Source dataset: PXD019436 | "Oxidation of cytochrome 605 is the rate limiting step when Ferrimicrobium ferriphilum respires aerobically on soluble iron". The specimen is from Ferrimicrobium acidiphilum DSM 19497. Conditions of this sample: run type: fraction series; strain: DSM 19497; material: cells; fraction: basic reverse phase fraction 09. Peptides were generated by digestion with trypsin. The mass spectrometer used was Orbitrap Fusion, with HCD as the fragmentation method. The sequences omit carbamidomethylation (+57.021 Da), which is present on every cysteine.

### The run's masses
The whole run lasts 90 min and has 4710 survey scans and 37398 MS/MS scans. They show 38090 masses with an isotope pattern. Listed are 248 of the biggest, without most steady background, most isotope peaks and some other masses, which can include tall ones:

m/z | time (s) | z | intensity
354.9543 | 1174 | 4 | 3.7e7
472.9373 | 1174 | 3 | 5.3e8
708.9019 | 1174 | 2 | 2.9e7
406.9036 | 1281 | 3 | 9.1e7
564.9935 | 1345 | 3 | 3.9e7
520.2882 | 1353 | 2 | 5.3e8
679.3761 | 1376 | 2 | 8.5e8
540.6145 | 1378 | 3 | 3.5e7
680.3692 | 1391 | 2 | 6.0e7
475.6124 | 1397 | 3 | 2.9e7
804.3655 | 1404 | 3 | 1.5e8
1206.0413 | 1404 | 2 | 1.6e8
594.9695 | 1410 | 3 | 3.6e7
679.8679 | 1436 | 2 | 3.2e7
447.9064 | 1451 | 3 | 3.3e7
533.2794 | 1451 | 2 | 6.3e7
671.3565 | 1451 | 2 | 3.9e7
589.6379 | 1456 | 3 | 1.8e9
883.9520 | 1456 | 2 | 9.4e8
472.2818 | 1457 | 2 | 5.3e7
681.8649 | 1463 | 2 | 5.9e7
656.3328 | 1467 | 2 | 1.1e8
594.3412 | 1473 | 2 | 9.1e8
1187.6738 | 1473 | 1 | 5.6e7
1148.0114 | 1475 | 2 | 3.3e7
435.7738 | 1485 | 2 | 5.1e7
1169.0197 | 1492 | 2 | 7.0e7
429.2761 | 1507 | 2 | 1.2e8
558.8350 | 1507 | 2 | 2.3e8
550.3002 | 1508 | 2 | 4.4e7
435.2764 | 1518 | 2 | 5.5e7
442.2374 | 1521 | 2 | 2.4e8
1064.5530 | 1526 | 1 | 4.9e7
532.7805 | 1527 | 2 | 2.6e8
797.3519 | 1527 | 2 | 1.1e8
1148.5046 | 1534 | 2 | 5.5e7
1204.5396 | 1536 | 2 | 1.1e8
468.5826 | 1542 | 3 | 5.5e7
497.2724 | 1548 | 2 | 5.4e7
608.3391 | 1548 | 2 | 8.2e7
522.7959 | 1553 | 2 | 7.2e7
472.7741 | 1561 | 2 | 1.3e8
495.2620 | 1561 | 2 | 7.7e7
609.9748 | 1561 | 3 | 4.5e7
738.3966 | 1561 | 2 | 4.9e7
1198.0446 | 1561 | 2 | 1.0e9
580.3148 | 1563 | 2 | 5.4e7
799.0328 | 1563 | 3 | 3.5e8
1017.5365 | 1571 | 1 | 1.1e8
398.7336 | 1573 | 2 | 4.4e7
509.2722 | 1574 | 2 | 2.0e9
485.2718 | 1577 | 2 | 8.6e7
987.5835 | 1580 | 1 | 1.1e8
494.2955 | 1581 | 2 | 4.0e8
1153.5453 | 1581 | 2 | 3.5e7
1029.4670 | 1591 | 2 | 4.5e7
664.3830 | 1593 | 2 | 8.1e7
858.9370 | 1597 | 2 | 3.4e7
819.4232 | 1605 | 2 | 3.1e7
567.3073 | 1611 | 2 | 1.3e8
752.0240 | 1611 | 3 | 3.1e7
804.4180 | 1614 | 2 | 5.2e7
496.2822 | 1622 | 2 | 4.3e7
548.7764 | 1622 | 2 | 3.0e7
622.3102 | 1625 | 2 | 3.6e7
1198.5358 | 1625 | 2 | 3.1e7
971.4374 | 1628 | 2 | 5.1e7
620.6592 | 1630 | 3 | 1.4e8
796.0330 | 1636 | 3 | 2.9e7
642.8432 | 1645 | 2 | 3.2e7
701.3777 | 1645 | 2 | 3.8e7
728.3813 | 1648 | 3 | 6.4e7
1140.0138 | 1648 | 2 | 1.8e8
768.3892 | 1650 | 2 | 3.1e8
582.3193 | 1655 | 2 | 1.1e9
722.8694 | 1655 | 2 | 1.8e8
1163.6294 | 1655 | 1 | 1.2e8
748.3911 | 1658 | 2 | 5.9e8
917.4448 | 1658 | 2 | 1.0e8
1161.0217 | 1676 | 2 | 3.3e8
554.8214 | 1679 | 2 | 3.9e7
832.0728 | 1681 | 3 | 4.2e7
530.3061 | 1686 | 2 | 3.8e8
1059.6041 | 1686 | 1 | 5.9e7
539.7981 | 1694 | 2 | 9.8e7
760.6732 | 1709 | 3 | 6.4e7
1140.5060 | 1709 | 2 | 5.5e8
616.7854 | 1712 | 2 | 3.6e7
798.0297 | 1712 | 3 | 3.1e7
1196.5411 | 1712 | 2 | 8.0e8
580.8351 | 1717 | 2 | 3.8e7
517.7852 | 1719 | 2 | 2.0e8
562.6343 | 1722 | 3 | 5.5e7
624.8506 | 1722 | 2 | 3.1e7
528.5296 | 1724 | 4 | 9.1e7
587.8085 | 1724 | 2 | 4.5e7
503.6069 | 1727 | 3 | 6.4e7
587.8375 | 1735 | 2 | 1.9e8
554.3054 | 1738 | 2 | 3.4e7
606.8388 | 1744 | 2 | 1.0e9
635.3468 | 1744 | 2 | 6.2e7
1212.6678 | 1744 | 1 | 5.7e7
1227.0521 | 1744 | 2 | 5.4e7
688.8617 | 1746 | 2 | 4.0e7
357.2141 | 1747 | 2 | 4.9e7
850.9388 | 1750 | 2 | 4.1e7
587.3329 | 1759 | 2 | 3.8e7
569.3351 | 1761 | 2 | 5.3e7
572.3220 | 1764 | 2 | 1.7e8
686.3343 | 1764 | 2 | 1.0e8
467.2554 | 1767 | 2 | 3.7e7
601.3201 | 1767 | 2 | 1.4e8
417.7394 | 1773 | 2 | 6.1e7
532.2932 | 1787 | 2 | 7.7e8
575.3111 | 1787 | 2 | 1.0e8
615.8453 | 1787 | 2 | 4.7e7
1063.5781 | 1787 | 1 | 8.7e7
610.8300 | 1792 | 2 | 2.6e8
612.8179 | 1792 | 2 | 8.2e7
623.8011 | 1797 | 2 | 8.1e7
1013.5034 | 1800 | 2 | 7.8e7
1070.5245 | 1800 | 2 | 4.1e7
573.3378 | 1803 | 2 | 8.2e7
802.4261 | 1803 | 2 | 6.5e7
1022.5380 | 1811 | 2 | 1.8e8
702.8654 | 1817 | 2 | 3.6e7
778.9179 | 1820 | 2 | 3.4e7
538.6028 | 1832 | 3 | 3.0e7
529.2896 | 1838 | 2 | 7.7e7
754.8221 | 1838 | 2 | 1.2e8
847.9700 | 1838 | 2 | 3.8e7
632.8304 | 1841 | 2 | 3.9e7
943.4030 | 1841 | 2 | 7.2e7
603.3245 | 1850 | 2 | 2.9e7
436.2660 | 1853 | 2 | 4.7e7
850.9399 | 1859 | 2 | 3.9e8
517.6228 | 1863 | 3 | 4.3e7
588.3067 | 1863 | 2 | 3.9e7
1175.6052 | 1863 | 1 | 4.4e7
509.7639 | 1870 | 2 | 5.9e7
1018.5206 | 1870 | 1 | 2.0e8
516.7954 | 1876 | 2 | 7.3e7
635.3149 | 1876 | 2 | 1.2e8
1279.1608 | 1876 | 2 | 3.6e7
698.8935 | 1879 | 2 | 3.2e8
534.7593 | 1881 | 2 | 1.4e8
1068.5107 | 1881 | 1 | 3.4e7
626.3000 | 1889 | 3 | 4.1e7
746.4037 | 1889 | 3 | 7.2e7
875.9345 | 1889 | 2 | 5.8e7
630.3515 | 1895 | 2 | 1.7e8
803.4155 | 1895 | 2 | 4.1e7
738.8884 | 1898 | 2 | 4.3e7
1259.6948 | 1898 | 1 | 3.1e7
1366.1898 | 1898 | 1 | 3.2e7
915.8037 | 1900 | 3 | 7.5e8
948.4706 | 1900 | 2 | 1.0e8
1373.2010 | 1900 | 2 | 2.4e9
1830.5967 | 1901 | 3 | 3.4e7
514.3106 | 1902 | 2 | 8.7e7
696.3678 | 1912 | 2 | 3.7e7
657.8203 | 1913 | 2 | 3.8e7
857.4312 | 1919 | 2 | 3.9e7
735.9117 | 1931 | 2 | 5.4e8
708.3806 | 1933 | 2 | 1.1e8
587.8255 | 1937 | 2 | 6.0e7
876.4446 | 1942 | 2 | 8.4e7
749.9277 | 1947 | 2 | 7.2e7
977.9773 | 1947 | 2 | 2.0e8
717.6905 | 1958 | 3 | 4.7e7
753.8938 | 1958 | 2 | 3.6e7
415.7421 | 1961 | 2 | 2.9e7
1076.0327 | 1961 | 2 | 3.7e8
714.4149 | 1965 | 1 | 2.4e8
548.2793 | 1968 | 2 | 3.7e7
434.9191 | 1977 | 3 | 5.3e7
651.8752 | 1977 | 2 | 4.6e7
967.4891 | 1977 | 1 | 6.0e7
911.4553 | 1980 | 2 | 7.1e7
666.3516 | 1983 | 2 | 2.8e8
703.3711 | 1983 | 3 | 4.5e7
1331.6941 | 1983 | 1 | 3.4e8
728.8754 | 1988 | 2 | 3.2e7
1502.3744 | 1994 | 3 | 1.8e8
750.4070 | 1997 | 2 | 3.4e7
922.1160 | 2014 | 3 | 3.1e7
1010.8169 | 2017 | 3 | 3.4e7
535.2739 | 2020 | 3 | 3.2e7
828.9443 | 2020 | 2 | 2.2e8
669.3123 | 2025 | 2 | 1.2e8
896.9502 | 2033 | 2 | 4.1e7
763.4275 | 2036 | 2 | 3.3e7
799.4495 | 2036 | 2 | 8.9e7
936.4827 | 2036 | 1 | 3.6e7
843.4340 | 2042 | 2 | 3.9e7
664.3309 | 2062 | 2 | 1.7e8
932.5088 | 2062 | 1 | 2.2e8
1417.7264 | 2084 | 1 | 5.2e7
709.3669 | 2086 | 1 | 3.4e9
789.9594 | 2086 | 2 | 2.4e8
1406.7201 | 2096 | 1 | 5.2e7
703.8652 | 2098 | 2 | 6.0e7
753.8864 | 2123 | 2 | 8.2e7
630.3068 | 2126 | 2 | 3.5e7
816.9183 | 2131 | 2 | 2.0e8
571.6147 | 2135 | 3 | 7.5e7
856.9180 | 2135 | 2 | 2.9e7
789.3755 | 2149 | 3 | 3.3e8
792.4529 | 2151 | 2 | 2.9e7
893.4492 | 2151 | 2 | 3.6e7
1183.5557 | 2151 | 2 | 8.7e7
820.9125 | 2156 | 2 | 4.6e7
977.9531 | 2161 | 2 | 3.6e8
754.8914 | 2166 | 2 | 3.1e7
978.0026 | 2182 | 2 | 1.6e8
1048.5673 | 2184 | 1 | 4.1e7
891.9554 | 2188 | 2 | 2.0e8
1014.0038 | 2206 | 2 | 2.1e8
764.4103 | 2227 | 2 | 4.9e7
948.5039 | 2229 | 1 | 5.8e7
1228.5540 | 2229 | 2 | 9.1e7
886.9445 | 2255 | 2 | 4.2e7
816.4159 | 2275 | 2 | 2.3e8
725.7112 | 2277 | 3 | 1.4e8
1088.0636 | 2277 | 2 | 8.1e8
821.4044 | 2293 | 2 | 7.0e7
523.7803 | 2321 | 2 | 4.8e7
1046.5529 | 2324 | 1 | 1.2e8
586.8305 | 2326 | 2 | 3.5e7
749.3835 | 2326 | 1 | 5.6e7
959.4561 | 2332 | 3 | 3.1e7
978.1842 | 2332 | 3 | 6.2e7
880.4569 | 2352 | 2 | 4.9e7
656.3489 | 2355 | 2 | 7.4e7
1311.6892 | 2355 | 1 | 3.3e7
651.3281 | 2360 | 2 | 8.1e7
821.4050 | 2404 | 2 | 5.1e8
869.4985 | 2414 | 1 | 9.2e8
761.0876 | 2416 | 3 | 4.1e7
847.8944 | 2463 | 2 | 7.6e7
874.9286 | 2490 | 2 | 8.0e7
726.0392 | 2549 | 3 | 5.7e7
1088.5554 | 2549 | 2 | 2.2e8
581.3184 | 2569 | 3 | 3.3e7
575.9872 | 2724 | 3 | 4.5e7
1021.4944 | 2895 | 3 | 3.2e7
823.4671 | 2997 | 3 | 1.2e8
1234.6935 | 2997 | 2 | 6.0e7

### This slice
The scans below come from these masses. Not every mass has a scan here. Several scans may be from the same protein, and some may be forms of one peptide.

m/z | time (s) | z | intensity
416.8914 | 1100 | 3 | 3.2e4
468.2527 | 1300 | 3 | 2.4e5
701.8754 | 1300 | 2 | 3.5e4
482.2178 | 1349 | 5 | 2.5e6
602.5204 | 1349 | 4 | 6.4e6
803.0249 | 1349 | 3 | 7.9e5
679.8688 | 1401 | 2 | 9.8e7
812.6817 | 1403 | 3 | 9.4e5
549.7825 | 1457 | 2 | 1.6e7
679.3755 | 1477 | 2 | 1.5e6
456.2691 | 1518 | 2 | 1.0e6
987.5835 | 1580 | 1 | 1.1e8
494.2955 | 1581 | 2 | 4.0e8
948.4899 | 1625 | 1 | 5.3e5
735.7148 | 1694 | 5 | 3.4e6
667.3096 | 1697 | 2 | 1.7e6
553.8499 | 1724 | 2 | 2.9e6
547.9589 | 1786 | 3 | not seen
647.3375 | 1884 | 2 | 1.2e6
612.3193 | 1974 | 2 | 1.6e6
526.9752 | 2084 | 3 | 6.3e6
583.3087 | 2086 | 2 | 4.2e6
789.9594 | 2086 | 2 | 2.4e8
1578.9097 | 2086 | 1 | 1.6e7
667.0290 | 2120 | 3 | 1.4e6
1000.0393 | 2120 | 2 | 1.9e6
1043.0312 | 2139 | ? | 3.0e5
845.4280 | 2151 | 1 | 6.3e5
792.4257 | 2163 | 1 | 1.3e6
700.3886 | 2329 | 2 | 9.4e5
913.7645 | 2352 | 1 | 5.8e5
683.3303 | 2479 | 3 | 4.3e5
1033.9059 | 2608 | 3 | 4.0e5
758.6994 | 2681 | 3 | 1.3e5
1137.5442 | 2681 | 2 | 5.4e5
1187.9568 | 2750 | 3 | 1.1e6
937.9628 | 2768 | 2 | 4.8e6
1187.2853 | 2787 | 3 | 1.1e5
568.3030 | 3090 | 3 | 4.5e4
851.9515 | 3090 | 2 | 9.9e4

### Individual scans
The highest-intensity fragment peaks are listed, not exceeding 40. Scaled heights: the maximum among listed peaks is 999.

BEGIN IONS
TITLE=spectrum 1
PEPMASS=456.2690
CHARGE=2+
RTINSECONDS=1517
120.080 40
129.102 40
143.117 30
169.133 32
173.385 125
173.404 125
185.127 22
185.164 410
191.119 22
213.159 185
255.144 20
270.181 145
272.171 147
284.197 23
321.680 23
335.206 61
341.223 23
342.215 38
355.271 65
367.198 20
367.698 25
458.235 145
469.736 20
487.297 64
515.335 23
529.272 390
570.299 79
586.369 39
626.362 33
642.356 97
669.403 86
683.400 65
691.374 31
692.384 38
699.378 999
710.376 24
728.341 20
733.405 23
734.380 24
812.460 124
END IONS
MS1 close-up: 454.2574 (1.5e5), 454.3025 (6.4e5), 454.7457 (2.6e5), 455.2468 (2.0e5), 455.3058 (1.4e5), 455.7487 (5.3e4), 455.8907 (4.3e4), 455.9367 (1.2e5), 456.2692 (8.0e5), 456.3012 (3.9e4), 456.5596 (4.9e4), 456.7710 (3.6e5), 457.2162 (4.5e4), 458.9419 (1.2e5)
Likeliest peptide: VLGLAGEPR (confidence 99%)
What each peak is:
185.127	internal-LA
185.164	a2
213.159	b2
255.144	y2-17
270.181	b3
272.171	y2
284.197	internal-LGL
321.680	y6^2+
458.235	y4
529.272	y5
642.356	y6
699.378	y7
812.460	y8

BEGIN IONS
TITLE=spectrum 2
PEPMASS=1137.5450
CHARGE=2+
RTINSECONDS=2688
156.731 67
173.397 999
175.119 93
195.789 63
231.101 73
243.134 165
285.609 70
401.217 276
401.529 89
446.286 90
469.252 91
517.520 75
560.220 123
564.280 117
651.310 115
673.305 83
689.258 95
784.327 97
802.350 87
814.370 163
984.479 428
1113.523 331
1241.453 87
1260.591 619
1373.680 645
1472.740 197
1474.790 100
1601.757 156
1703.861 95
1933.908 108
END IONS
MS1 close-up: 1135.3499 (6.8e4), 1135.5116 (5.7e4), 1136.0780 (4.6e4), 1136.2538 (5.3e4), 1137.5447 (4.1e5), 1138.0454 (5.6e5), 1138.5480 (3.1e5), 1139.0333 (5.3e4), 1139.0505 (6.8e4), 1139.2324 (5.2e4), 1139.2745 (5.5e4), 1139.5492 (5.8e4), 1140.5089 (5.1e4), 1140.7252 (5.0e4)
Likeliest peptide: LEVDDTEVLFEGLYSYPER (confidence 99%)
What each peak is:
175.119	y1
243.134	b2
401.217	y3
564.280	y4
651.310	y5
673.305	b6
802.350	b7
814.370	y6
984.479	y8
1113.523	y9
1260.591	y10
1373.680	y11
1472.740	y12

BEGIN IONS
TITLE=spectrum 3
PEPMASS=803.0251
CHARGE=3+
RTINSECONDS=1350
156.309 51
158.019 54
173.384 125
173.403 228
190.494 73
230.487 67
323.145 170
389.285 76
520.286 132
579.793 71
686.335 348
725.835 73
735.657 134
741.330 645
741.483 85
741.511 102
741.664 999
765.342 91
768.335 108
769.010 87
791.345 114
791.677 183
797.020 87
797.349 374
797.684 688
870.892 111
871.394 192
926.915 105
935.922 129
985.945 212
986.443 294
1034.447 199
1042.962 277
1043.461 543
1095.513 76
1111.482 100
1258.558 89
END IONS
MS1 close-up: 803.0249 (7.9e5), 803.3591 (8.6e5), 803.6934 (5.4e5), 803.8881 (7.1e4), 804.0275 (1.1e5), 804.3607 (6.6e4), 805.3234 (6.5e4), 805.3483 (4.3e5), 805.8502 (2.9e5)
Likeliest peptide: NAHNTESFTFYTGNHPHNYR (confidence 90%)
What each peak is:
323.145	b3
686.335	y5
741.330	y18^3+
741.664	y18^3+ isotope
797.020	parent-18^3+
797.349	parent-17^3+
797.684	parent-17^3+ isotope
870.892	y14^2+
871.394	y14^2+ isotope
926.915	y15-17^2+
985.945	y16^2+
986.443	y16^2+ isotope
1034.447	y17-17^2+
1042.962	y17^2+
1043.461	y17^2+ isotope
1095.513	y9
1111.482	y18^2+
1258.558	y10

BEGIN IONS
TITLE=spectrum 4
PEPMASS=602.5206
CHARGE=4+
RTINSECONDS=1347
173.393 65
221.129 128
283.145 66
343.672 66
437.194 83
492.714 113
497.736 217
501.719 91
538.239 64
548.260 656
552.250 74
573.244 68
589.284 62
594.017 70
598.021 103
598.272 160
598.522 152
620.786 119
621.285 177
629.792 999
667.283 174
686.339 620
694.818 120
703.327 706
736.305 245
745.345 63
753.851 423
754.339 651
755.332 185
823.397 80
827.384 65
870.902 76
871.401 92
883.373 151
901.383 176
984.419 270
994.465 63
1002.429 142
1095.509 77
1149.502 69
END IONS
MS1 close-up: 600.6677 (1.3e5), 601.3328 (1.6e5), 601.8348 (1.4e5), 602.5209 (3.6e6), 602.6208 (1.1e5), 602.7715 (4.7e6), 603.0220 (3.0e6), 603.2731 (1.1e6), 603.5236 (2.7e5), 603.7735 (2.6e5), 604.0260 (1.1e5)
Same neutral mass as scan 3, in a different charge state and at about the same time. Recurring here: scan 3's y5, y9 and y14^2+.
Likeliest peptide: NAHNTESFTFYTGNHPHNYR (confidence 99%)
What each peak is:
343.672	y5^2+
437.194	b4
492.714	b9-18^2+
497.736	y8^2+
501.719	b9^2+
538.239	b5
548.260	y9^2+
589.284	y4
598.021	parent-18^4+
598.272	parent-17^4+
598.522	parent-17^4+ isotope
620.786	y10-18^2+
621.285	y10-17^2+
629.792	y10^2+
667.283	b6
686.339	y5
694.818	y11-17^2+
703.327	y11^2+
736.305	b7-18
753.851	y12^2+
823.397	y6
827.384	y13^2+
870.902	y14^2+
871.401	y14^2+ isotope
883.373	b8-18
901.383	b8
984.419	b9-18
994.465	y8
1002.429	b9
1095.509	y9
1149.502	b10

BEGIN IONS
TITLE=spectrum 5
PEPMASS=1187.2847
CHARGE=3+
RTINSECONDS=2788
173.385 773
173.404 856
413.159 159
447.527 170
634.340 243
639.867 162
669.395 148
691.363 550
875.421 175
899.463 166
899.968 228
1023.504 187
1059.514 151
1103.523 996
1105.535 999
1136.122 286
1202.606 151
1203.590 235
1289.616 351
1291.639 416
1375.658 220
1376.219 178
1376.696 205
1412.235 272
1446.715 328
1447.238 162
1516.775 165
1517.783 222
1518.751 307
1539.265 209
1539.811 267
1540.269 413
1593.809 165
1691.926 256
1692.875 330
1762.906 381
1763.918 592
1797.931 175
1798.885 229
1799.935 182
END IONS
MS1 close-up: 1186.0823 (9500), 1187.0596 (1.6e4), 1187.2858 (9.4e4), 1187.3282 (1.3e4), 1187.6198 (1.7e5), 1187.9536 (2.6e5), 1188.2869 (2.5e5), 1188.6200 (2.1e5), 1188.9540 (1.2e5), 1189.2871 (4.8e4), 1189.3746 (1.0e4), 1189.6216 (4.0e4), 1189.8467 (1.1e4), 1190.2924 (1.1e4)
Likeliest peptide: no reliable match

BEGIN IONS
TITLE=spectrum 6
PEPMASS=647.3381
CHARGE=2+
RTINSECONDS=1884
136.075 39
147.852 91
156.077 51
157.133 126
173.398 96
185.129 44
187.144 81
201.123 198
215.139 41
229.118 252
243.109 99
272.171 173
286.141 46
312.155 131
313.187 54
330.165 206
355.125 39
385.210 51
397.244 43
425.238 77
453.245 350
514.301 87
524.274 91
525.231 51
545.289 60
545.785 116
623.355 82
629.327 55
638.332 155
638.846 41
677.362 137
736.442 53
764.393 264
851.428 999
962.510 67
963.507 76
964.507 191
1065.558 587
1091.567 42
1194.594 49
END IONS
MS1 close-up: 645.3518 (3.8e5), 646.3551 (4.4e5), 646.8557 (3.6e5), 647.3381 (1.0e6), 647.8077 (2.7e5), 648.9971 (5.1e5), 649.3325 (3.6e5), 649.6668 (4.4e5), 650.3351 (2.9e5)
Likeliest peptide: VETISSYLEPR (confidence 99%)
What each peak is:
136.075	immonium Y
187.144	internal-TI-28
201.123	a2
215.139	internal-TI
229.118	b2
272.171	y2
312.155	b3-18
330.165	b3
425.238	b4-18
514.301	y4
524.274	y9-18^2+
638.332	parent-18^2+
677.362	y5
764.393	y6
851.428	y7
964.507	y8
1065.558	y9
1194.594	y10

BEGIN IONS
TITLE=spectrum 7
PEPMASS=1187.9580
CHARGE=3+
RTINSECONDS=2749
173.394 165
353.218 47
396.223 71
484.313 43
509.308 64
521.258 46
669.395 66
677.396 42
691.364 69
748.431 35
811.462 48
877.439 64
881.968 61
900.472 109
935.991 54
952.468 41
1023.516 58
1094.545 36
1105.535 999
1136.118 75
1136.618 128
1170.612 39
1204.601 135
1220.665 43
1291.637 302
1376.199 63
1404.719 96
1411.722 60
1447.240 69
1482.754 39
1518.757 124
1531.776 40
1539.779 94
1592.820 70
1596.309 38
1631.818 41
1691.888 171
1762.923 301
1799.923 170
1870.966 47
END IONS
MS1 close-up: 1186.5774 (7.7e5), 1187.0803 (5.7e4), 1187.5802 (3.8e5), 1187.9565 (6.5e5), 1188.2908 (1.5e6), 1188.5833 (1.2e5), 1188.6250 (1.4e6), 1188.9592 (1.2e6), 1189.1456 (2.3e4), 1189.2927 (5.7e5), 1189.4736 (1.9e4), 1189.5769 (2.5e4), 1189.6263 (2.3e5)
Likeliest peptide: AVSLLNAAAGNGIAHTMVAPALNLSVPMWGLSGTEK (confidence 99%)
What each peak is:
353.218	b4-18
396.223	internal-PALN
484.313	b5
509.308	internal-PALNL
521.258	y5
669.395	b7
691.364	y7
811.462	b9
877.439	y8
881.968	b19^2+
900.472	y17^2+
935.991	y18^2+
1105.535	y10
1136.118	b24^2+
1136.618	b24^2+ isotope
1204.601	y11
1220.665	b26-17^2+
1291.637	y12
1376.199	y27^2+
1404.719	y13
1411.722	y28^2+
1447.240	y29^2+
1482.754	y30^2+
1518.757	y14
1539.779	y31^2+
1592.820	b17
1596.309	y32^2+
1691.888	b18
1762.923	b19
1799.923	y17
1870.966	y18

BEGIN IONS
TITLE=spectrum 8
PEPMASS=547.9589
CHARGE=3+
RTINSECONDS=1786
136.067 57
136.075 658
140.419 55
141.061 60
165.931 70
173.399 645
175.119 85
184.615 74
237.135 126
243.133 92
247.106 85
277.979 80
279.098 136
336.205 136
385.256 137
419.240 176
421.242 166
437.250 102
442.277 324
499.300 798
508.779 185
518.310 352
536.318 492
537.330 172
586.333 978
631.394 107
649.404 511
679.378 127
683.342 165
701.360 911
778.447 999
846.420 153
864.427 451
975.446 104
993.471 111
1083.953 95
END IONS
Likeliest peptide: VHVTVLEYDSGGPLR (confidence 98%)
What each peak is:
136.075	immonium Y
175.119	y1
184.615	y3-17^2+
237.135	b2
243.133	internal-LE
279.098	internal-YD
336.205	b3
385.256	y3
419.240	b4-18
437.250	b4
442.277	y4
499.300	y5
518.310	b5-18
536.318	b5
586.333	y6
631.394	b6-18
649.404	b6
683.342	y7-18
701.360	y7
778.447	b7
846.420	y8-18
864.427	y8
975.446	y9-18
993.471	y9

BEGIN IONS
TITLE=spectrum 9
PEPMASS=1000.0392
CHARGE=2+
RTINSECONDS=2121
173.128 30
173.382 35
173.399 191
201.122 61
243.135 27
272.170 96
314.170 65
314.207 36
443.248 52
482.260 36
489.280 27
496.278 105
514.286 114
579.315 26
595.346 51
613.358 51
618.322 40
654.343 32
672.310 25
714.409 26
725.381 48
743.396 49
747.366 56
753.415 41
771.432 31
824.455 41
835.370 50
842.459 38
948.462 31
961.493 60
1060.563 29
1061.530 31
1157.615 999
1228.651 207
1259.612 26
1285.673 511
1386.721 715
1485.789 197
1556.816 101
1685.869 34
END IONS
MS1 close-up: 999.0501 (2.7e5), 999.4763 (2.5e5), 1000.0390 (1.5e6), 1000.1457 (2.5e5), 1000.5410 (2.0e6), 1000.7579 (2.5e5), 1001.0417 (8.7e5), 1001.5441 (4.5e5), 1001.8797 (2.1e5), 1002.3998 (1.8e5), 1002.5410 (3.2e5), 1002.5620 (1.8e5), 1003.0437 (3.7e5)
Likeliest peptide: TVLEAVTGAPVTIEETGGVR (confidence 99%)
What each peak is:
173.128	a2
201.122	b2
243.135	internal-LE
314.170	internal-LEA
314.207	b3
443.248	b4
489.280	y5
496.278	b5-18
514.286	b5
579.315	y11^2+
595.346	b6-18
613.358	b6
618.322	y6
714.409	b7
743.396	y15^2+
747.366	y7
753.415	b8-18
771.432	b8
824.455	b9-18
842.459	b9
961.493	y9
1060.563	y10
1157.615	y11
1228.651	y12
1285.673	y13
1386.721	y14
1485.789	y15
1556.816	y16
1685.869	y17

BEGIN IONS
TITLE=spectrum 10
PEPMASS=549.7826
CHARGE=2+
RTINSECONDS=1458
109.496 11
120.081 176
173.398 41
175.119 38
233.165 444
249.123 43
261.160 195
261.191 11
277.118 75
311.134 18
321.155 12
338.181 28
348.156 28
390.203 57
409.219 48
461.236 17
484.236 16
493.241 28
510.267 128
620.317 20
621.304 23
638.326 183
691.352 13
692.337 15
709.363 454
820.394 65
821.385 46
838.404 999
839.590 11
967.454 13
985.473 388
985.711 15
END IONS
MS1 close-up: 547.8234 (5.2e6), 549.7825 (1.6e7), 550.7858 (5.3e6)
Likeliest peptide: IFEAQTAYR (confidence 99%)
What each peak is:
120.081	immonium F
175.119	y1
233.165	a2
249.123	internal-FE-28
261.160	b2
277.118	internal-FE
321.155	y2-17
338.181	y2
348.156	internal-FEA
390.203	b3
409.219	y3
461.236	b4
484.236	y8-18^2+
493.241	y8^2+
510.267	y4
620.317	y5-18
621.304	y5-17
638.326	y5
691.352	y6-18
692.337	y6-17
709.363	y6
820.394	y7-18
821.385	y7-17
838.404	y7
967.454	y8-18
985.473	y8

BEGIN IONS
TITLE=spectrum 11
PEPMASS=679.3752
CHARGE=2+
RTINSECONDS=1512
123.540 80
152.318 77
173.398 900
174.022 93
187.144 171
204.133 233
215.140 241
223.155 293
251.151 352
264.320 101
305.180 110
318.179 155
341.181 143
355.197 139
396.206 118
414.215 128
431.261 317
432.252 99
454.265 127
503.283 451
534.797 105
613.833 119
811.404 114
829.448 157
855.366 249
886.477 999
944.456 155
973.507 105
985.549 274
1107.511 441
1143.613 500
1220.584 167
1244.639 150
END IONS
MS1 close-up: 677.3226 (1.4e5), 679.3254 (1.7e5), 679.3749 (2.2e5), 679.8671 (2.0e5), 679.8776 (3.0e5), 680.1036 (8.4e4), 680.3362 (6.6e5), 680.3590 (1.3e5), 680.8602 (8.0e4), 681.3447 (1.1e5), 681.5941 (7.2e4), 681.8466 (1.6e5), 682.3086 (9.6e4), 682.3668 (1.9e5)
Likeliest peptide: ITGTVGNNAVLNGK (confidence 99%)
What each peak is:
187.144	a2
204.133	y2
215.140	b2
318.179	y3
355.197	b4-18
431.261	y4
454.265	b5-18
534.797	y11-18^2+
613.833	y13-18^2+
811.404	b9-17
829.448	y8
886.477	y9
985.549	y10
1143.613	y12
1244.639	y13
Apparently also in the isolation window: HLYYYDPTTGK [z=2] - b2 251.151, y3 305.180, b3 414.215, y5 503.283, b6 855.366, y10 1220.584

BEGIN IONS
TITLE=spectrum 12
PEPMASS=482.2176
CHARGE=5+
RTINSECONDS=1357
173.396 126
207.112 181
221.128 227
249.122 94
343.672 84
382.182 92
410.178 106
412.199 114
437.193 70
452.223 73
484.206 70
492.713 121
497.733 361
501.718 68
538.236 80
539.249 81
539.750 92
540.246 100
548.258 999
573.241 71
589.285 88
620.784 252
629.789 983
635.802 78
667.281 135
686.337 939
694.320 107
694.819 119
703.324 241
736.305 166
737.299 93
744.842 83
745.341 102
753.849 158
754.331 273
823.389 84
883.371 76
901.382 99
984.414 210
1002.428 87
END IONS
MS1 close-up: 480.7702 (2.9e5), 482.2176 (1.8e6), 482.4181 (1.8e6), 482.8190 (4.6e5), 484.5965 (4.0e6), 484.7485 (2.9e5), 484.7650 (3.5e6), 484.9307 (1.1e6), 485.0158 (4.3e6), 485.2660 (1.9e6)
The same neutral mass as scan 4, at another charge and at about the same time. Shared peaks include scan 4's y5, y5^2+, y6, y8^2+, y9^2+, y10^2+, y11^2+ and y12^2+.
Likeliest peptide: NAHNTESFTFYTGNHPHNYR (confidence 99%)
What each peak is:
221.128	internal-FT-28
249.122	internal-FT
343.672	y5^2+
410.178	internal-TGNH
412.199	y6^2+
437.193	b4
452.223	y3
492.713	b9-18^2+
497.733	y8^2+
501.718	b9^2+
538.236	b5
539.249	y9-18^2+
539.750	y9-17^2+
548.258	y9^2+
589.285	y4
620.784	y10-18^2+
629.789	y10^2+
667.281	b6
686.337	y5
694.320	y11-18^2+
694.819	y11-17^2+
703.324	y11^2+
736.305	b7-18
744.842	y12-18^2+
745.341	y12-17^2+
753.849	y12^2+
823.389	y6
883.371	b8-18
901.382	b8
984.414	b9-18
1002.428	b9

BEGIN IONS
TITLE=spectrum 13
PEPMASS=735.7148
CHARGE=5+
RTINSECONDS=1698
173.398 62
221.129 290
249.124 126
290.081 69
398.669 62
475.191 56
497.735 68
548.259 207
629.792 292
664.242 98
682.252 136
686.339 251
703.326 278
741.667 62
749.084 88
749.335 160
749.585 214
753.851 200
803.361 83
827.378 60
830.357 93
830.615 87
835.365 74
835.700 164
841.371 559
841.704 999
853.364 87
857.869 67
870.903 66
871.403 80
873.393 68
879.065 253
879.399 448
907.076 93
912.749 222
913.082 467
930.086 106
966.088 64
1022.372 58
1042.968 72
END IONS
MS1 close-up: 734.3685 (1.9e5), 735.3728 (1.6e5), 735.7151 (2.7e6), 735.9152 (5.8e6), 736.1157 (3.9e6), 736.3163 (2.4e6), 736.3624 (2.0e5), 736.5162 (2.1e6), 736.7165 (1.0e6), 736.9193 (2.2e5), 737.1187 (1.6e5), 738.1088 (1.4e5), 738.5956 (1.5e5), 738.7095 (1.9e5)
Likeliest peptide: TFCQ[Deamidated]SGPCTIN[Deamidated]NAHNTESFTFYTGNHPHNYR (confidence 45%); alternatively TFCQ[Deamidated]SGPCTINN[Deamidated]AHNTESFTFYTGNHPHNYR (confidence 45%); alternatively TFCQ[Deamidated]SGPCTINNAHN[Deamidated]TESFTFYTGNHPHNYR (confidence 5%)
The fragments leave the site open.
What each peak is (top candidate):
221.129	a2
249.124	b2
290.081	internal-CQ[Deamidated]
497.735	y8^2+
548.259	y9^2+
629.792	y10^2+
664.242	b6-18
682.252	b6
686.339	y5
703.326	y11^2+
753.851	y12^2+
827.378	y13^2+
841.371	y21^3+
841.704	y21^3+ isotope
870.903	y14^2+
871.403	y14^2+ isotope
879.065	y22^3+
879.399	y22^3+ isotope
912.749	y23^3+
913.082	y23^3+ isotope
966.088	y24^3+
1022.372	b9-18
1042.968	y17^2+

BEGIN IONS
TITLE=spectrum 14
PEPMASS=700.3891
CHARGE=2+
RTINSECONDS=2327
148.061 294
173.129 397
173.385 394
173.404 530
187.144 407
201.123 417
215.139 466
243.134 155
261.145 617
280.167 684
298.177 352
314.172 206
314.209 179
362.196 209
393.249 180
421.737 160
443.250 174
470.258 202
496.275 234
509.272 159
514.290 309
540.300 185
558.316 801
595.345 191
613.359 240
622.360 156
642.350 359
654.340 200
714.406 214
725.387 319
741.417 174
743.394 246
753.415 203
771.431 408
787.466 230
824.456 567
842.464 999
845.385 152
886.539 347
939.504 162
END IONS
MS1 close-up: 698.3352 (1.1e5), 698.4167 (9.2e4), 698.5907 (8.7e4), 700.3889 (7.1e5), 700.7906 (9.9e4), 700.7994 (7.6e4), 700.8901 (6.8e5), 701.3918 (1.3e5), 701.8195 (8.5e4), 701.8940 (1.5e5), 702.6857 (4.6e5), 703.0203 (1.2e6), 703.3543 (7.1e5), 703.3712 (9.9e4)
Relative to scan 9, this peptide measures about 599.30 Da lighter. The peaks in common include scan 9's b2, b3, b4, b5, b6, b7, b8 and b9. Shifted by that mass: that scan's y7 to 148.061 (y1 here), y9 to 362.196 (y3 here), y11 to 558.316 (y5 here).
Likeliest peptide: TVLEAVTGAPVTIE (confidence 99%)
What each peak is:
148.061	y1
173.129	a2
187.144	internal-TI-28
201.123	b2
215.139	internal-TI
243.134	y2-18
261.145	y2
280.167	internal-PVT-18
298.177	internal-PVT
314.172	internal-LEA
314.209	b3
362.196	y3
443.250	b4
496.275	b5-18
514.290	b5
540.300	y5-18
558.316	y5
595.345	b6-18
613.359	b6
714.406	b7
753.415	b8-18
771.431	b8
824.456	b9-18
842.464	b9

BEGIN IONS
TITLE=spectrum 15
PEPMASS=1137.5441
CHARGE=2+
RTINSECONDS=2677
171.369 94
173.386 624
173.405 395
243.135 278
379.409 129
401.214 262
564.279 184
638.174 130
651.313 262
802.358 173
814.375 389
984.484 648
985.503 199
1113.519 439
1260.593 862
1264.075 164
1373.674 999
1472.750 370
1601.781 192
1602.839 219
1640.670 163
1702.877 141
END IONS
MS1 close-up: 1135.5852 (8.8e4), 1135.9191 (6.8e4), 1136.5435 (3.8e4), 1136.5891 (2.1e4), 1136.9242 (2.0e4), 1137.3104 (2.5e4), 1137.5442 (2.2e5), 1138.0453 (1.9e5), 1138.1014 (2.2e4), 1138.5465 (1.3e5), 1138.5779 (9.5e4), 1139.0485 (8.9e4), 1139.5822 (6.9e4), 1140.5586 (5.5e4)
Same precursor as scan 2 and at about the same time. Recurring here: scan 2's y4, y5, y6, y8, y9, y10, y11 and y12.
Likeliest peptide: LEVDDTEVLFEGLYSYPER (confidence 99%)
What each peak is:
243.135	b2
401.214	y3
564.279	y4
651.313	y5
802.358	b7
814.375	y6
984.484	y8
1113.519	y9
1260.593	y10
1373.674	y11
1472.750	y12
1601.781	y13

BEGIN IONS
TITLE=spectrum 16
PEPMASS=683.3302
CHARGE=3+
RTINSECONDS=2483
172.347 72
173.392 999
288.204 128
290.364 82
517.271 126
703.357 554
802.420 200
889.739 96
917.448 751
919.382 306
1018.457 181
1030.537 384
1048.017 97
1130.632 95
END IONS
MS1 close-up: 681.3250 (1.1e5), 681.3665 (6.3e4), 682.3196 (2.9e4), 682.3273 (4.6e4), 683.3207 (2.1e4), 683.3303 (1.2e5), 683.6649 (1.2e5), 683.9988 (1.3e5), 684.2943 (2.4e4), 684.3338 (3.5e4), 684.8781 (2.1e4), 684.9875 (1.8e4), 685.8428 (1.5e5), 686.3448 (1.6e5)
Likeliest peptide: VTMAGSDEQVIDVWNDLR (confidence 90%)
What each peak is:
288.204	y2
517.271	y4
703.357	y5
802.420	y6
917.448	y7
919.382	b9
1018.457	b10
1030.537	y8

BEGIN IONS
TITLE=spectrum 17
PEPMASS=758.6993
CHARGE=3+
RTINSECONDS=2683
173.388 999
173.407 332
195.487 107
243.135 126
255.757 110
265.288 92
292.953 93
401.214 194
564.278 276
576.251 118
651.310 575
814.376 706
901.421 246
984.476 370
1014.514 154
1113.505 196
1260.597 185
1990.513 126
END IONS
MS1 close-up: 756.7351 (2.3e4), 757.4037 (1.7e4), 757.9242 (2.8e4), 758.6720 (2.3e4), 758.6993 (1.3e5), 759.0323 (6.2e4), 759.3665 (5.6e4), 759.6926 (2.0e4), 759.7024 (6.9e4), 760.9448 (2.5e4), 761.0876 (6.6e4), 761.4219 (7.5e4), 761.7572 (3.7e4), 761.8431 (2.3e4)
The same neutral mass as scan 2, at another charge and at about the same time. Shared peaks include that scan's b2, y3, y4, y5, y6, y8, y9 and y10.
Likeliest peptide: LEVDDTEVLFEGLYSYPER (confidence 99%)
What each peak is:
243.135	b2
401.214	y3
564.278	y4
651.310	y5
814.376	y6
901.421	b8
984.476	y8
1014.514	b9
1113.505	y9
1260.597	y10

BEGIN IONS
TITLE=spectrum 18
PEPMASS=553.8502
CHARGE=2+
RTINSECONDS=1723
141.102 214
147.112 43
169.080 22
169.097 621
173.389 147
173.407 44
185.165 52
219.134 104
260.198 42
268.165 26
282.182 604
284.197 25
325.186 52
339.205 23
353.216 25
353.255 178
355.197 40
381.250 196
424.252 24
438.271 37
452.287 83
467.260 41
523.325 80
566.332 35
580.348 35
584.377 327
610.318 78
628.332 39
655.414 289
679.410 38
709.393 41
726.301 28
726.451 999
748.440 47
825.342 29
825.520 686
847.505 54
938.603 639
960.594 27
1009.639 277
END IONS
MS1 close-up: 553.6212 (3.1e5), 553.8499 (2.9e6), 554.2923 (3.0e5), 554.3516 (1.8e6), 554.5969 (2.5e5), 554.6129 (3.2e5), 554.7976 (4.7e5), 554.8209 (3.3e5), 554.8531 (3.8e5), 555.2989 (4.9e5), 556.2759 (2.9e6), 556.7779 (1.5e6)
Likeliest peptide: PALVAAPQVIK (confidence 99%)
What each peak is:
141.102	a2
147.112	y1
169.097	b2
260.198	y2
282.182	b3
284.197	internal-ALV
325.186	internal-PQV
339.205	internal-VAAP
353.255	a4
381.250	b4
438.271	internal-PQVI
452.287	b5
523.325	b6
584.377	y5
655.414	y6
726.451	y7
748.440	b8
825.520	y8
847.505	b9
938.603	y9
960.594	b10
1009.639	y10

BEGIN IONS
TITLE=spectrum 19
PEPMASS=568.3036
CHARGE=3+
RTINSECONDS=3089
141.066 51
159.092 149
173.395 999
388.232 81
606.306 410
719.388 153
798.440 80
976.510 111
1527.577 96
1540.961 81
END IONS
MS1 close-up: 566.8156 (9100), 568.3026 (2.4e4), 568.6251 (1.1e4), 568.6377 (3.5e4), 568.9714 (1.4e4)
Likeliest peptide: SNVIEALAWLSMAAAR (confidence 90%)
What each peak is:
159.092	immonium W
388.232	y4
606.306	y6
719.388	y7
798.440	b8
976.510	y9

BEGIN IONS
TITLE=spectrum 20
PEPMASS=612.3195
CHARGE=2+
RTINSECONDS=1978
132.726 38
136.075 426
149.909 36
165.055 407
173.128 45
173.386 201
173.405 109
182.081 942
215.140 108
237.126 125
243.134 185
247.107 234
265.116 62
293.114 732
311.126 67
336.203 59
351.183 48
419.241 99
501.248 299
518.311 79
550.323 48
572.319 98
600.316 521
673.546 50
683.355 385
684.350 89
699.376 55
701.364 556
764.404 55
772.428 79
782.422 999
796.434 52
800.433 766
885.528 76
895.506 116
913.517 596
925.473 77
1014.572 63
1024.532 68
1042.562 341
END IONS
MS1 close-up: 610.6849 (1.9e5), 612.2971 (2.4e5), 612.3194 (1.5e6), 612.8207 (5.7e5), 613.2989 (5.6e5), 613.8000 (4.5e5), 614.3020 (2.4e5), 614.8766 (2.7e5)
Likeliest peptide: TYVHVTVLEY (confidence 99%)
What each peak is:
136.075	immonium Y
182.081	y1
215.140	internal-LE-28
237.126	a2
243.134	internal-LE
247.107	b2-18
265.116	b2
293.114	y2-18
311.126	y2
336.203	internal-VHV
351.183	b6^2+
501.248	b4
572.319	a5
600.316	b5
683.355	b6-18
701.364	b6
782.422	b7-18
800.433	b7
885.528	a8
895.506	b8-18
913.517	b8
1014.572	a9
1042.562	b9

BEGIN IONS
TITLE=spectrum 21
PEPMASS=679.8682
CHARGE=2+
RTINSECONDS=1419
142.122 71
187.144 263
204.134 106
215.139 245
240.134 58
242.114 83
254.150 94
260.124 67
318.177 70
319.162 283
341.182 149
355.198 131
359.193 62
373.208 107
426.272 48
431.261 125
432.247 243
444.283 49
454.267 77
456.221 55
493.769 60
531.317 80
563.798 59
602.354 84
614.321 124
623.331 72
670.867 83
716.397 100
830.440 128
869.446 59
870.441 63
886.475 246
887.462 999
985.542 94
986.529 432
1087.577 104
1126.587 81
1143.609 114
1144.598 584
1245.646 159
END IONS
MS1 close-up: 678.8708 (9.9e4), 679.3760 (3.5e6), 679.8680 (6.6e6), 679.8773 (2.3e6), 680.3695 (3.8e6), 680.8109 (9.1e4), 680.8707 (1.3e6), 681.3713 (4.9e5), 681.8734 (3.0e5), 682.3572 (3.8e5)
Relative to scan 11, this peptide measures about 0.99 Da heavier. Recurring here: scan 11's b2 and y2. Shifted by that mass: that scan's y3 to 319.162, y4 to 432.247, y8 to 830.440, y9 to 887.462, y10 to 986.529.
Likeliest peptide: ITGTVGNNAVLN[Deamidated]GK (confidence 95%)
What each peak is:
187.144	a2
204.134	y2
215.139	b2
242.114	internal-TGT-18
254.150	b3-18
260.124	internal-TGT
319.162	y3
355.198	b4-18
359.193	internal-TGTV
373.208	b4
432.247	y4
454.267	b5-18
493.769	y10^2+
531.317	y5
563.798	y12-18^2+
602.354	y6
614.321	y13-18^2+
623.331	y13^2+
670.867	parent-18^2+
716.397	y7
830.440	y8
870.441	y9-17
887.462	y9
986.529	y10
1087.577	y11
1126.587	y12-18
1144.598	y12
1245.646	y13

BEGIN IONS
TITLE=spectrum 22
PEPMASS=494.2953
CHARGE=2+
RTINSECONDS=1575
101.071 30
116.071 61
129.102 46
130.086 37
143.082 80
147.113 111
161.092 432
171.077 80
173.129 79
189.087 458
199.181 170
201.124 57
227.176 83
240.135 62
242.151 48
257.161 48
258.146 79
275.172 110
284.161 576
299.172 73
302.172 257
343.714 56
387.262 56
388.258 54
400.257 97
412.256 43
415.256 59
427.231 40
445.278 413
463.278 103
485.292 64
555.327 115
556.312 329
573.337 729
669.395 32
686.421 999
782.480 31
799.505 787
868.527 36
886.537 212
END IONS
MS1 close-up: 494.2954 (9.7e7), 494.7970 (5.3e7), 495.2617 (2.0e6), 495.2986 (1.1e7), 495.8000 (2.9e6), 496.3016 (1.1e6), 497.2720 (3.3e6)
Likeliest peptide: TSLIQGLQK (confidence 99%)
What each peak is:
101.071	immonium Q
129.102	y1-18
130.086	y1-17
147.113	y1
161.092	a2
171.077	b2-18
173.129	internal-SL-28
189.087	b2
199.181	internal-LI-28
201.124	internal-SL
227.176	internal-LI
242.151	internal-IQ
257.161	y2-18
258.146	y2-17
275.172	y2
284.161	b3-18
299.172	internal-IQG
302.172	b3
343.714	y6^2+
387.262	a4
388.258	y3
400.257	y7^2+
412.256	internal-LIQG
415.256	b4
427.231	internal-QGLQ
445.278	y4
485.292	parent-18^2+
556.312	y5-17
573.337	y5
669.395	y6-17
686.421	y6
782.480	y7-17
799.505	y7
868.527	y8-18
886.537	y8

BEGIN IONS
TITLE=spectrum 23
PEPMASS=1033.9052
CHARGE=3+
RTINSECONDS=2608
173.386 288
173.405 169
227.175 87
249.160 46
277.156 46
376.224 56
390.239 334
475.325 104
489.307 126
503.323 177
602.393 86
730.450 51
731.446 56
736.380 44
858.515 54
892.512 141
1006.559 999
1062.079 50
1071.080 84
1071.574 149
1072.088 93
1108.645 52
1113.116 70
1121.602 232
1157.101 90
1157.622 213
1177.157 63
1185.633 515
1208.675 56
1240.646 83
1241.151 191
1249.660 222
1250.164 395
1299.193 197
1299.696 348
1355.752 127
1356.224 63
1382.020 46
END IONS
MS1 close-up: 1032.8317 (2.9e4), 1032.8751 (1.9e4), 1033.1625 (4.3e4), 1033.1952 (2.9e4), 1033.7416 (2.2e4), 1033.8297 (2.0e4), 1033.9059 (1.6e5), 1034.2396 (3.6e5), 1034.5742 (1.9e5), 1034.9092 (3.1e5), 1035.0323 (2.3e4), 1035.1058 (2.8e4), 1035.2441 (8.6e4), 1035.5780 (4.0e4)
Likeliest peptide: ILYIVQGATEPPTFTLFTSKPLTASYLK (confidence 90%)
What each peak is:
227.175	b2
249.160	internal-LY-28
277.156	internal-LY
376.224	internal-YIV
390.239	b3
475.325	a4
489.307	internal-LYIV
503.323	b4
602.393	b5
730.450	b6
858.515	b8
892.512	y8
1006.559	y18^2+
1062.079	y19-18^2+
1071.080	y19^2+
1071.574	b10-17
1121.602	y20^2+
1240.646	y23-18^2+
1241.151	y23-17^2+
1249.660	y23^2+
1250.164	y23^2+ isotope
1299.193	y24^2+
1299.696	y24^2+ isotope
1355.752	y12

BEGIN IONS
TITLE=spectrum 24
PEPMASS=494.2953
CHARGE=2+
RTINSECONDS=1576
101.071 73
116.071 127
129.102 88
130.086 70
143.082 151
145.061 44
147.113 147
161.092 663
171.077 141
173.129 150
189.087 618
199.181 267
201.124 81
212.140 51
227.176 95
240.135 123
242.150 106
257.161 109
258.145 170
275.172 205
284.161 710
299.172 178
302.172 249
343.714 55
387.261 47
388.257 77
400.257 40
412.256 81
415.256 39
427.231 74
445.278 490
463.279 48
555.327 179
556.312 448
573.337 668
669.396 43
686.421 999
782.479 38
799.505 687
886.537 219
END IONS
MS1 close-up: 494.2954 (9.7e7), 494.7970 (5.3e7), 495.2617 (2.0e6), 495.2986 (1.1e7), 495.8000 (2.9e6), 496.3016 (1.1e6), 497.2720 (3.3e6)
Same precursor as scan 22 and at about the same time. The peaks in common include scan 22's y3, y4, y5, y6, y6^2+, y7, y7^2+ and y8.
Likeliest peptide: TSLIQGLQK (confidence 99%)
What each peak is:
101.071	immonium Q
129.102	y1-18
130.086	y1-17
147.113	y1
161.092	a2
171.077	b2-18
173.129	internal-SL-28
189.087	b2
199.181	internal-LI-28
201.124	internal-SL
227.176	internal-LI
242.150	internal-IQ
257.161	y2-18
258.145	y2-17
275.172	y2
284.161	b3-18
299.172	internal-IQG
302.172	b3
343.714	y6^2+
387.261	a4
388.257	y3
400.257	y7^2+
412.256	internal-LIQG
415.256	b4
427.231	internal-QGLQ
445.278	y4
556.312	y5-17
573.337	y5
669.396	y6-17
686.421	y6
782.479	y7-17
799.505	y7
886.537	y8

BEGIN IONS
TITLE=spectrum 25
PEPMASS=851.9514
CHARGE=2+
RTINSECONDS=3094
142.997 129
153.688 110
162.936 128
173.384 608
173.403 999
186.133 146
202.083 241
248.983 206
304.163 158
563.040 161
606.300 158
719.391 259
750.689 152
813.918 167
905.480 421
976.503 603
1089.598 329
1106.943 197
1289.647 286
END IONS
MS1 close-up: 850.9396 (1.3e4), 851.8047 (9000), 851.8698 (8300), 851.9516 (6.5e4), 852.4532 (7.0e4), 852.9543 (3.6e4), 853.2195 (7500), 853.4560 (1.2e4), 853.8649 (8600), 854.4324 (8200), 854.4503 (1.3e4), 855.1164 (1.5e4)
Same neutral mass as scan 19, in a different charge state and at about the same time. Shared peaks include scan 19's y6, y7 and y9.
Likeliest peptide: SNVIEALAWLSMAAAR (confidence 90%)
What each peak is:
202.083	b2
606.300	y6
719.391	y7
905.480	y8
976.503	y9
1089.598	y10
1289.647	y12

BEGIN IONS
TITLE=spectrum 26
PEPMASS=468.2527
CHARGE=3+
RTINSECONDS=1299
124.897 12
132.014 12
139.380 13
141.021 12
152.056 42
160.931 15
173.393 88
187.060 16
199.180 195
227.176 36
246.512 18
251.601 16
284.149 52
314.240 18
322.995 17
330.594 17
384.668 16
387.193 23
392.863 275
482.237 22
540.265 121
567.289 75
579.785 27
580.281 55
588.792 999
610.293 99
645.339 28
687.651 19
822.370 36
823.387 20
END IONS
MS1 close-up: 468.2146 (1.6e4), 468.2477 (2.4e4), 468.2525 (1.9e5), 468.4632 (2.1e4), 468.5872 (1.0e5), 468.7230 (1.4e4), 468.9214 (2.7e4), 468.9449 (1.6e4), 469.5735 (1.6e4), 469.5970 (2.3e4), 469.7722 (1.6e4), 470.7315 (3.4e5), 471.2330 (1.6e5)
Likeliest peptide: LLPTRPN[Deamidated]QSGYR (confidence 90%); alternatively LLPTRPNQ[Deamidated]SGYR (confidence 5%)
The fragments leave the site open.
What each peak is (top candidate):
199.180	a2
227.176	b2
392.863	y10^3+
482.237	y4
540.265	y9^2+
567.289	internal-PTRPN[Deamidated]
579.785	y10-18^2+
580.281	y10-17^2+
588.792	y10^2+
610.293	y5
645.339	y11^2+
822.370	y7

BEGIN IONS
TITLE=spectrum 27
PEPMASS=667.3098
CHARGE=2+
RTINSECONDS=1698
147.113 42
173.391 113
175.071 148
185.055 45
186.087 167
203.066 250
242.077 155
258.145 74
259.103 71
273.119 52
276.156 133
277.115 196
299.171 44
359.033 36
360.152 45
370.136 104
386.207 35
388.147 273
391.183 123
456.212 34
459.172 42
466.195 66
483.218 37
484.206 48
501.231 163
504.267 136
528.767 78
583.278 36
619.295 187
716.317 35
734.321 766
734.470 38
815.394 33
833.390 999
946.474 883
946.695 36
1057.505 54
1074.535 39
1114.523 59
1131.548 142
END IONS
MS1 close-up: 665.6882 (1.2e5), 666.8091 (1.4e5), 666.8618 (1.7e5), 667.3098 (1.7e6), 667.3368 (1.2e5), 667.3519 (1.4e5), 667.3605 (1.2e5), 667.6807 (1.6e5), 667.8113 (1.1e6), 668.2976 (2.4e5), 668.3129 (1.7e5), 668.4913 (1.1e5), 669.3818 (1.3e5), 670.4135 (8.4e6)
Likeliest peptide: DSGQLVDDLDEK (confidence 99%)
What each peak is:
147.113	y1
175.071	a2
185.055	b2-18
186.087	internal-GQ
203.066	b2
242.077	b3-18
258.145	y2-18
273.119	internal-SGQ
276.156	y2
299.171	internal-GQL
360.152	a4
370.136	b4-18
388.147	b4
391.183	y3
459.172	internal-DDLD
483.218	b5-18
484.206	b5-17
501.231	b5
504.267	y4
528.767	y9-18^2+
583.278	b6-17
619.295	y5
716.317	y6-18
734.321	y6
833.390	y7
946.474	y8
1057.505	y9-17
1074.535	y9
1114.523	y10-17
1131.548	y10

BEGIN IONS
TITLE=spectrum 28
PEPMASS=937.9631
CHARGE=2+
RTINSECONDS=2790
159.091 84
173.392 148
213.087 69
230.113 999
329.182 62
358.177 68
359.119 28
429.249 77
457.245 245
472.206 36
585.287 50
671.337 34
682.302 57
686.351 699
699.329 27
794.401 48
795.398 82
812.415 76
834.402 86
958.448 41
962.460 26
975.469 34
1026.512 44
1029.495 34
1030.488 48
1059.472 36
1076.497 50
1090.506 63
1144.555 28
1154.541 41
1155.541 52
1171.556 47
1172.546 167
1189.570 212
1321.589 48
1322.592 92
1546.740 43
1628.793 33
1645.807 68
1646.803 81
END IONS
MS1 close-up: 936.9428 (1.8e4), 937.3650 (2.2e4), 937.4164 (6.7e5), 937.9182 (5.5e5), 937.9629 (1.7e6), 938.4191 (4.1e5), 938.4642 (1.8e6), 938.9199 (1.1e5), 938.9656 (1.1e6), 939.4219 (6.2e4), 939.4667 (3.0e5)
Likeliest peptide: ENDLLNLYDVPPYVPN (confidence 98%)
What each peak is:
213.087	y2-17
230.113	y2
329.182	y3
358.177	internal-PPY
359.119	b3
457.245	internal-VPPY
472.206	b4
585.287	b5
671.337	a6
682.302	b6-17
686.351	y6
699.329	b6
794.401	b7-18
812.415	b7
958.448	b8-17
975.469	b8
1090.506	b9
1171.556	b10-18
1172.546	b10-17
1189.570	b10
1546.740	b13
1628.793	b14-17
1645.807	b14
1646.803	b14 isotope

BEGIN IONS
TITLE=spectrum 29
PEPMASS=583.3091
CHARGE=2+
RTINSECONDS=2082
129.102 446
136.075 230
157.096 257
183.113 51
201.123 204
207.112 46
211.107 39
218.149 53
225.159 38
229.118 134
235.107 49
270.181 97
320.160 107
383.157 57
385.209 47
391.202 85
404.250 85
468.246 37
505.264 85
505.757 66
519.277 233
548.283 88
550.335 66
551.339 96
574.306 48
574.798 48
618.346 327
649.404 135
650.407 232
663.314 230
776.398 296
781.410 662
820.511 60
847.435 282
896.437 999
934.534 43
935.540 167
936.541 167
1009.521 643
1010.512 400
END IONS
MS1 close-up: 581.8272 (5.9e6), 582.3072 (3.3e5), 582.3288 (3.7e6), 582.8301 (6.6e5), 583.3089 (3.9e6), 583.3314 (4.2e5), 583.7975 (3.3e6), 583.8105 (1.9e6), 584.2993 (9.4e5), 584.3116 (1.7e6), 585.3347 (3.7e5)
Likeliest peptide: GVLDYVDSVAK (confidence 99%)
What each peak is:
129.102	a2
136.075	immonium Y
157.096	b2
201.123	y2-17
218.149	y2
229.118	internal-LD
270.181	b3
385.209	b4
404.250	y4
505.264	y9^2+
519.277	y5
574.306	parent-18^2+
574.798	parent-17^2+
618.346	y6
781.410	y7
896.437	y8
1009.521	y9

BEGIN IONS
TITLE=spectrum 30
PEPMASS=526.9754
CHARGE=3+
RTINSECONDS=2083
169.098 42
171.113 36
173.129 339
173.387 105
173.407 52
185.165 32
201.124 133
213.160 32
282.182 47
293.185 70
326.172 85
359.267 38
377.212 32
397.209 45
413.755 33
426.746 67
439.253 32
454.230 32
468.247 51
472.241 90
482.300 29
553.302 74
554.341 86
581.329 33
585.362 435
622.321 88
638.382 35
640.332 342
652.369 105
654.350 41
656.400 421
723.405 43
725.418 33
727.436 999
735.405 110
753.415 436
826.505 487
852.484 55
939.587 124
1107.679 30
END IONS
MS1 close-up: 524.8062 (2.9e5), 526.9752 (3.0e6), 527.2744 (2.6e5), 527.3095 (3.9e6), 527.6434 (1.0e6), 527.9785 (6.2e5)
Likeliest peptide: TVGVDPALVAAPQ[Deamidated]VIK (confidence 95%)
What each peak is:
169.098	internal-PA
171.113	internal-VA
173.129	a2
185.165	internal-LV-28
201.124	b2
213.160	internal-LV
282.182	internal-PAL
293.185	y5^2+
326.172	internal-PQ[Deamidated]V
359.267	y3
397.209	internal-DPAL
413.755	y8^2+
439.253	internal-PQ[Deamidated]VI
454.230	b5-18
472.241	b5
554.341	y11^2+
585.362	y5
622.321	b7-18
640.332	b7
656.400	y6
725.418	a8
727.436	y7
735.405	b8-18
753.415	b8
826.505	y8
852.484	b9
939.587	y9
1107.679	y11

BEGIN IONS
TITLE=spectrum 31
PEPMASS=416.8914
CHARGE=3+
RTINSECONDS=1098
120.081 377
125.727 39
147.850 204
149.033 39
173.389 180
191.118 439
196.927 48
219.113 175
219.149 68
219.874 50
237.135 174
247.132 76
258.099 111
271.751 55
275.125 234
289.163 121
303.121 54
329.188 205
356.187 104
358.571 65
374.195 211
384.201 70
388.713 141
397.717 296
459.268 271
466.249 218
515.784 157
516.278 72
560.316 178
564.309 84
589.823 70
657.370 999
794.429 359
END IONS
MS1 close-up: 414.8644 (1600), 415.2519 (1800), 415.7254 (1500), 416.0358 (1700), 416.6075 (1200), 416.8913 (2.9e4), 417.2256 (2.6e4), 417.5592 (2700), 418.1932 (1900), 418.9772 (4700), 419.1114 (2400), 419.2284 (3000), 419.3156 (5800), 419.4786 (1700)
Likeliest peptide: AFVHHPTGLGGR (confidence 99%)
What each peak is:
120.081	immonium F
191.118	a2
219.113	b2
237.135	internal-VH
247.132	internal-HH-28
275.125	internal-HH
289.163	y3
329.188	y7^2+
374.195	internal-VHH
384.201	internal-FVH
388.713	y8-18^2+
397.717	y8^2+
459.268	y5
466.249	y9^2+
515.784	y10^2+
560.316	y6
657.370	y7
794.429	y8

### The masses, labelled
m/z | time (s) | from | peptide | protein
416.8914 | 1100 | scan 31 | AFVHHPTGLGGR | acdA2
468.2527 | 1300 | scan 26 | LLPTRPN[Deamidated]QSGYR (site uncertain) | Baseplate J-like protein (A0A0D8FY67)
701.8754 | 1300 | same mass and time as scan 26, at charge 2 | LLPTRPN[Deamidated]QSGYR (site uncertain) | Baseplate J-like protein (A0A0D8FY67)
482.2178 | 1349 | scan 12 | NAHNTESFTFYTGNHPHNYR | Uncharacterized protein (A0A0D8FU75)
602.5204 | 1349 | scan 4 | NAHNTESFTFYTGNHPHNYR | Uncharacterized protein (A0A0D8FU75)
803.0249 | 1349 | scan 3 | NAHNTESFTFYTGNHPHNYR | Uncharacterized protein (A0A0D8FU75)
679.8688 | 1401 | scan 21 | ITGTVGNNAVLN[Deamidated]GK | Uncharacterized protein (A0A0D8FU75)
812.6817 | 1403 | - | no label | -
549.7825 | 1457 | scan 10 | IFEAQTAYR | der
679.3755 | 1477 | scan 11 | ITGTVGNNAVLNGK | Uncharacterized protein (A0A0D8FU75)
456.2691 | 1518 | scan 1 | VLGLAGEPR | acdA2
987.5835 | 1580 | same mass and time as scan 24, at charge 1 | TSLIQGLQK | DUF929 domain-containing protein (A0A0D8FV04)
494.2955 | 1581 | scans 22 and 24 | TSLIQGLQK | DUF929 domain-containing protein (A0A0D8FV04)
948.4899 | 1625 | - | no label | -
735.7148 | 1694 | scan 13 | TFCQ[Deamidated]SGPCTIN[Deamidated]NAHNTESFTFYTGNHPHNYR (site uncertain) | Uncharacterized protein (A0A0D8FU75)
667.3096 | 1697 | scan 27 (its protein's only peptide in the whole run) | DSGQLVDDLDEK | NUDIX domain protein (A0A0D8FXE7) (rests on one peptide)
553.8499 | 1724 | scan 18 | PALVAAPQVIK | DUF929 domain-containing protein (A0A0D8FV04)
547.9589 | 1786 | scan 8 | VHVTVLEYDSGGPLR | Uncharacterized protein (A0A0D8FU75)
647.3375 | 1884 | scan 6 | VETISSYLEPR | Baseplate J-like protein (A0A0D8FY67)
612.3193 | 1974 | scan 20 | TYVHVTVLEY | Uncharacterized protein (A0A0D8FU75)
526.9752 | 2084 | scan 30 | TVGVDPALVAAPQ[Deamidated]VIK | DUF929 domain-containing protein (A0A0D8FV04)
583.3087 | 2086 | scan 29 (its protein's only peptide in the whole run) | GVLDYVDSVAK | cmpR1 (rests on one peptide)
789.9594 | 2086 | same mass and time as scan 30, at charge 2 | TVGVDPALVAAPQ[Deamidated]VIK | DUF929 domain-containing protein (A0A0D8FV04)
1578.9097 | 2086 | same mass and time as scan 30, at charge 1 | TVGVDPALVAAPQ[Deamidated]VIK | DUF929 domain-containing protein (A0A0D8FV04)
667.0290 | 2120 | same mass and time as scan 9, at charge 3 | TVLEAVTGAPVTIEETGGVR | Phage tail protein (A0A0D8FVA9)
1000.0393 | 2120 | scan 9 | TVLEAVTGAPVTIEETGGVR | Phage tail protein (A0A0D8FVA9)
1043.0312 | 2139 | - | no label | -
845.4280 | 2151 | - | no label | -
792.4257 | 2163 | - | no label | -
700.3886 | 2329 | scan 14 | TVLEAVTGAPVTIE | Phage tail protein (A0A0D8FVA9)
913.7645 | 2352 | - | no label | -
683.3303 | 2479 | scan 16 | VTMAGSDEQVIDVWNDLR | Baseplate J-like protein (A0A0D8FY67)
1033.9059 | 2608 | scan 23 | ILYIVQGATEPPTFTLFTSKPLTASYLK | der
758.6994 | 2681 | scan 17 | LEVDDTEVLFEGLYSYPER | smc4
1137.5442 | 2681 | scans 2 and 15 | LEVDDTEVLFEGLYSYPER | smc4
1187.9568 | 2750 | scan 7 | AVSLLNAAAGNGIAHTMVAPALNLSVPMWGLSGTEK | Uncharacterized protein (A0A0D8FU75)
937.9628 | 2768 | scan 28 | ENDLLNLYDVPPYVPN | DUF929 domain-containing protein (A0A0D8FV04)
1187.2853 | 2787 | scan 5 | no label | -
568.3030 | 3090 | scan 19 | SNVIEALAWLSMAAAR | smc4
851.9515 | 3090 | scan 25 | SNVIEALAWLSMAAAR | smc4

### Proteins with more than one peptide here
- Scans 1 and 31: 2 peptides of Acyl-CoA dehydrogenase (acdA2, A0A0D8FYM8). These scans cover residues 39-50 and 375-383 of its 396 residues.
- Scans 2, 15, 17, 19 and 25: 2 peptides of Chromosome partition protein Smc (smc4, A0A0D8FQF5). These scans cover residues 36-51 and 92-110 of its 414 residues.
- Scans 3, 4, 7, 8, 11, 12, 13, 20 and 21: 6 peptides of Uncharacterized protein (FEAC_24950, A0A0D8FU75). These scans cover residues 90-106 and 113-193 of its 226 residues.
- Scans 6, 16 and 26: 3 peptides of Baseplate J-like protein (FEAC_09190, A0A0D8FY67). These scans cover residues 138-155, 262-273 and 516-526 of its 649 residues.
- Scans 9 and 14: 2 peptides of Phage tail protein (FEAC_09200, A0A0D8FVA9). These scans cover residues 99-118 of its 173 residues.
- Scans 10 and 23: 2 peptides of GTPase Der (der, A0A0D8FRW3). These scans cover residues 368-376 and 402-429 of its 454 residues.
- Scans 18, 22, 24, 28 and 30: 4 peptides of DUF929 domain-containing protein (FEAC_12650, A0A0D8FV04). These scans cover residues 69-84, 179-194 and 270-278 of its 280 residues.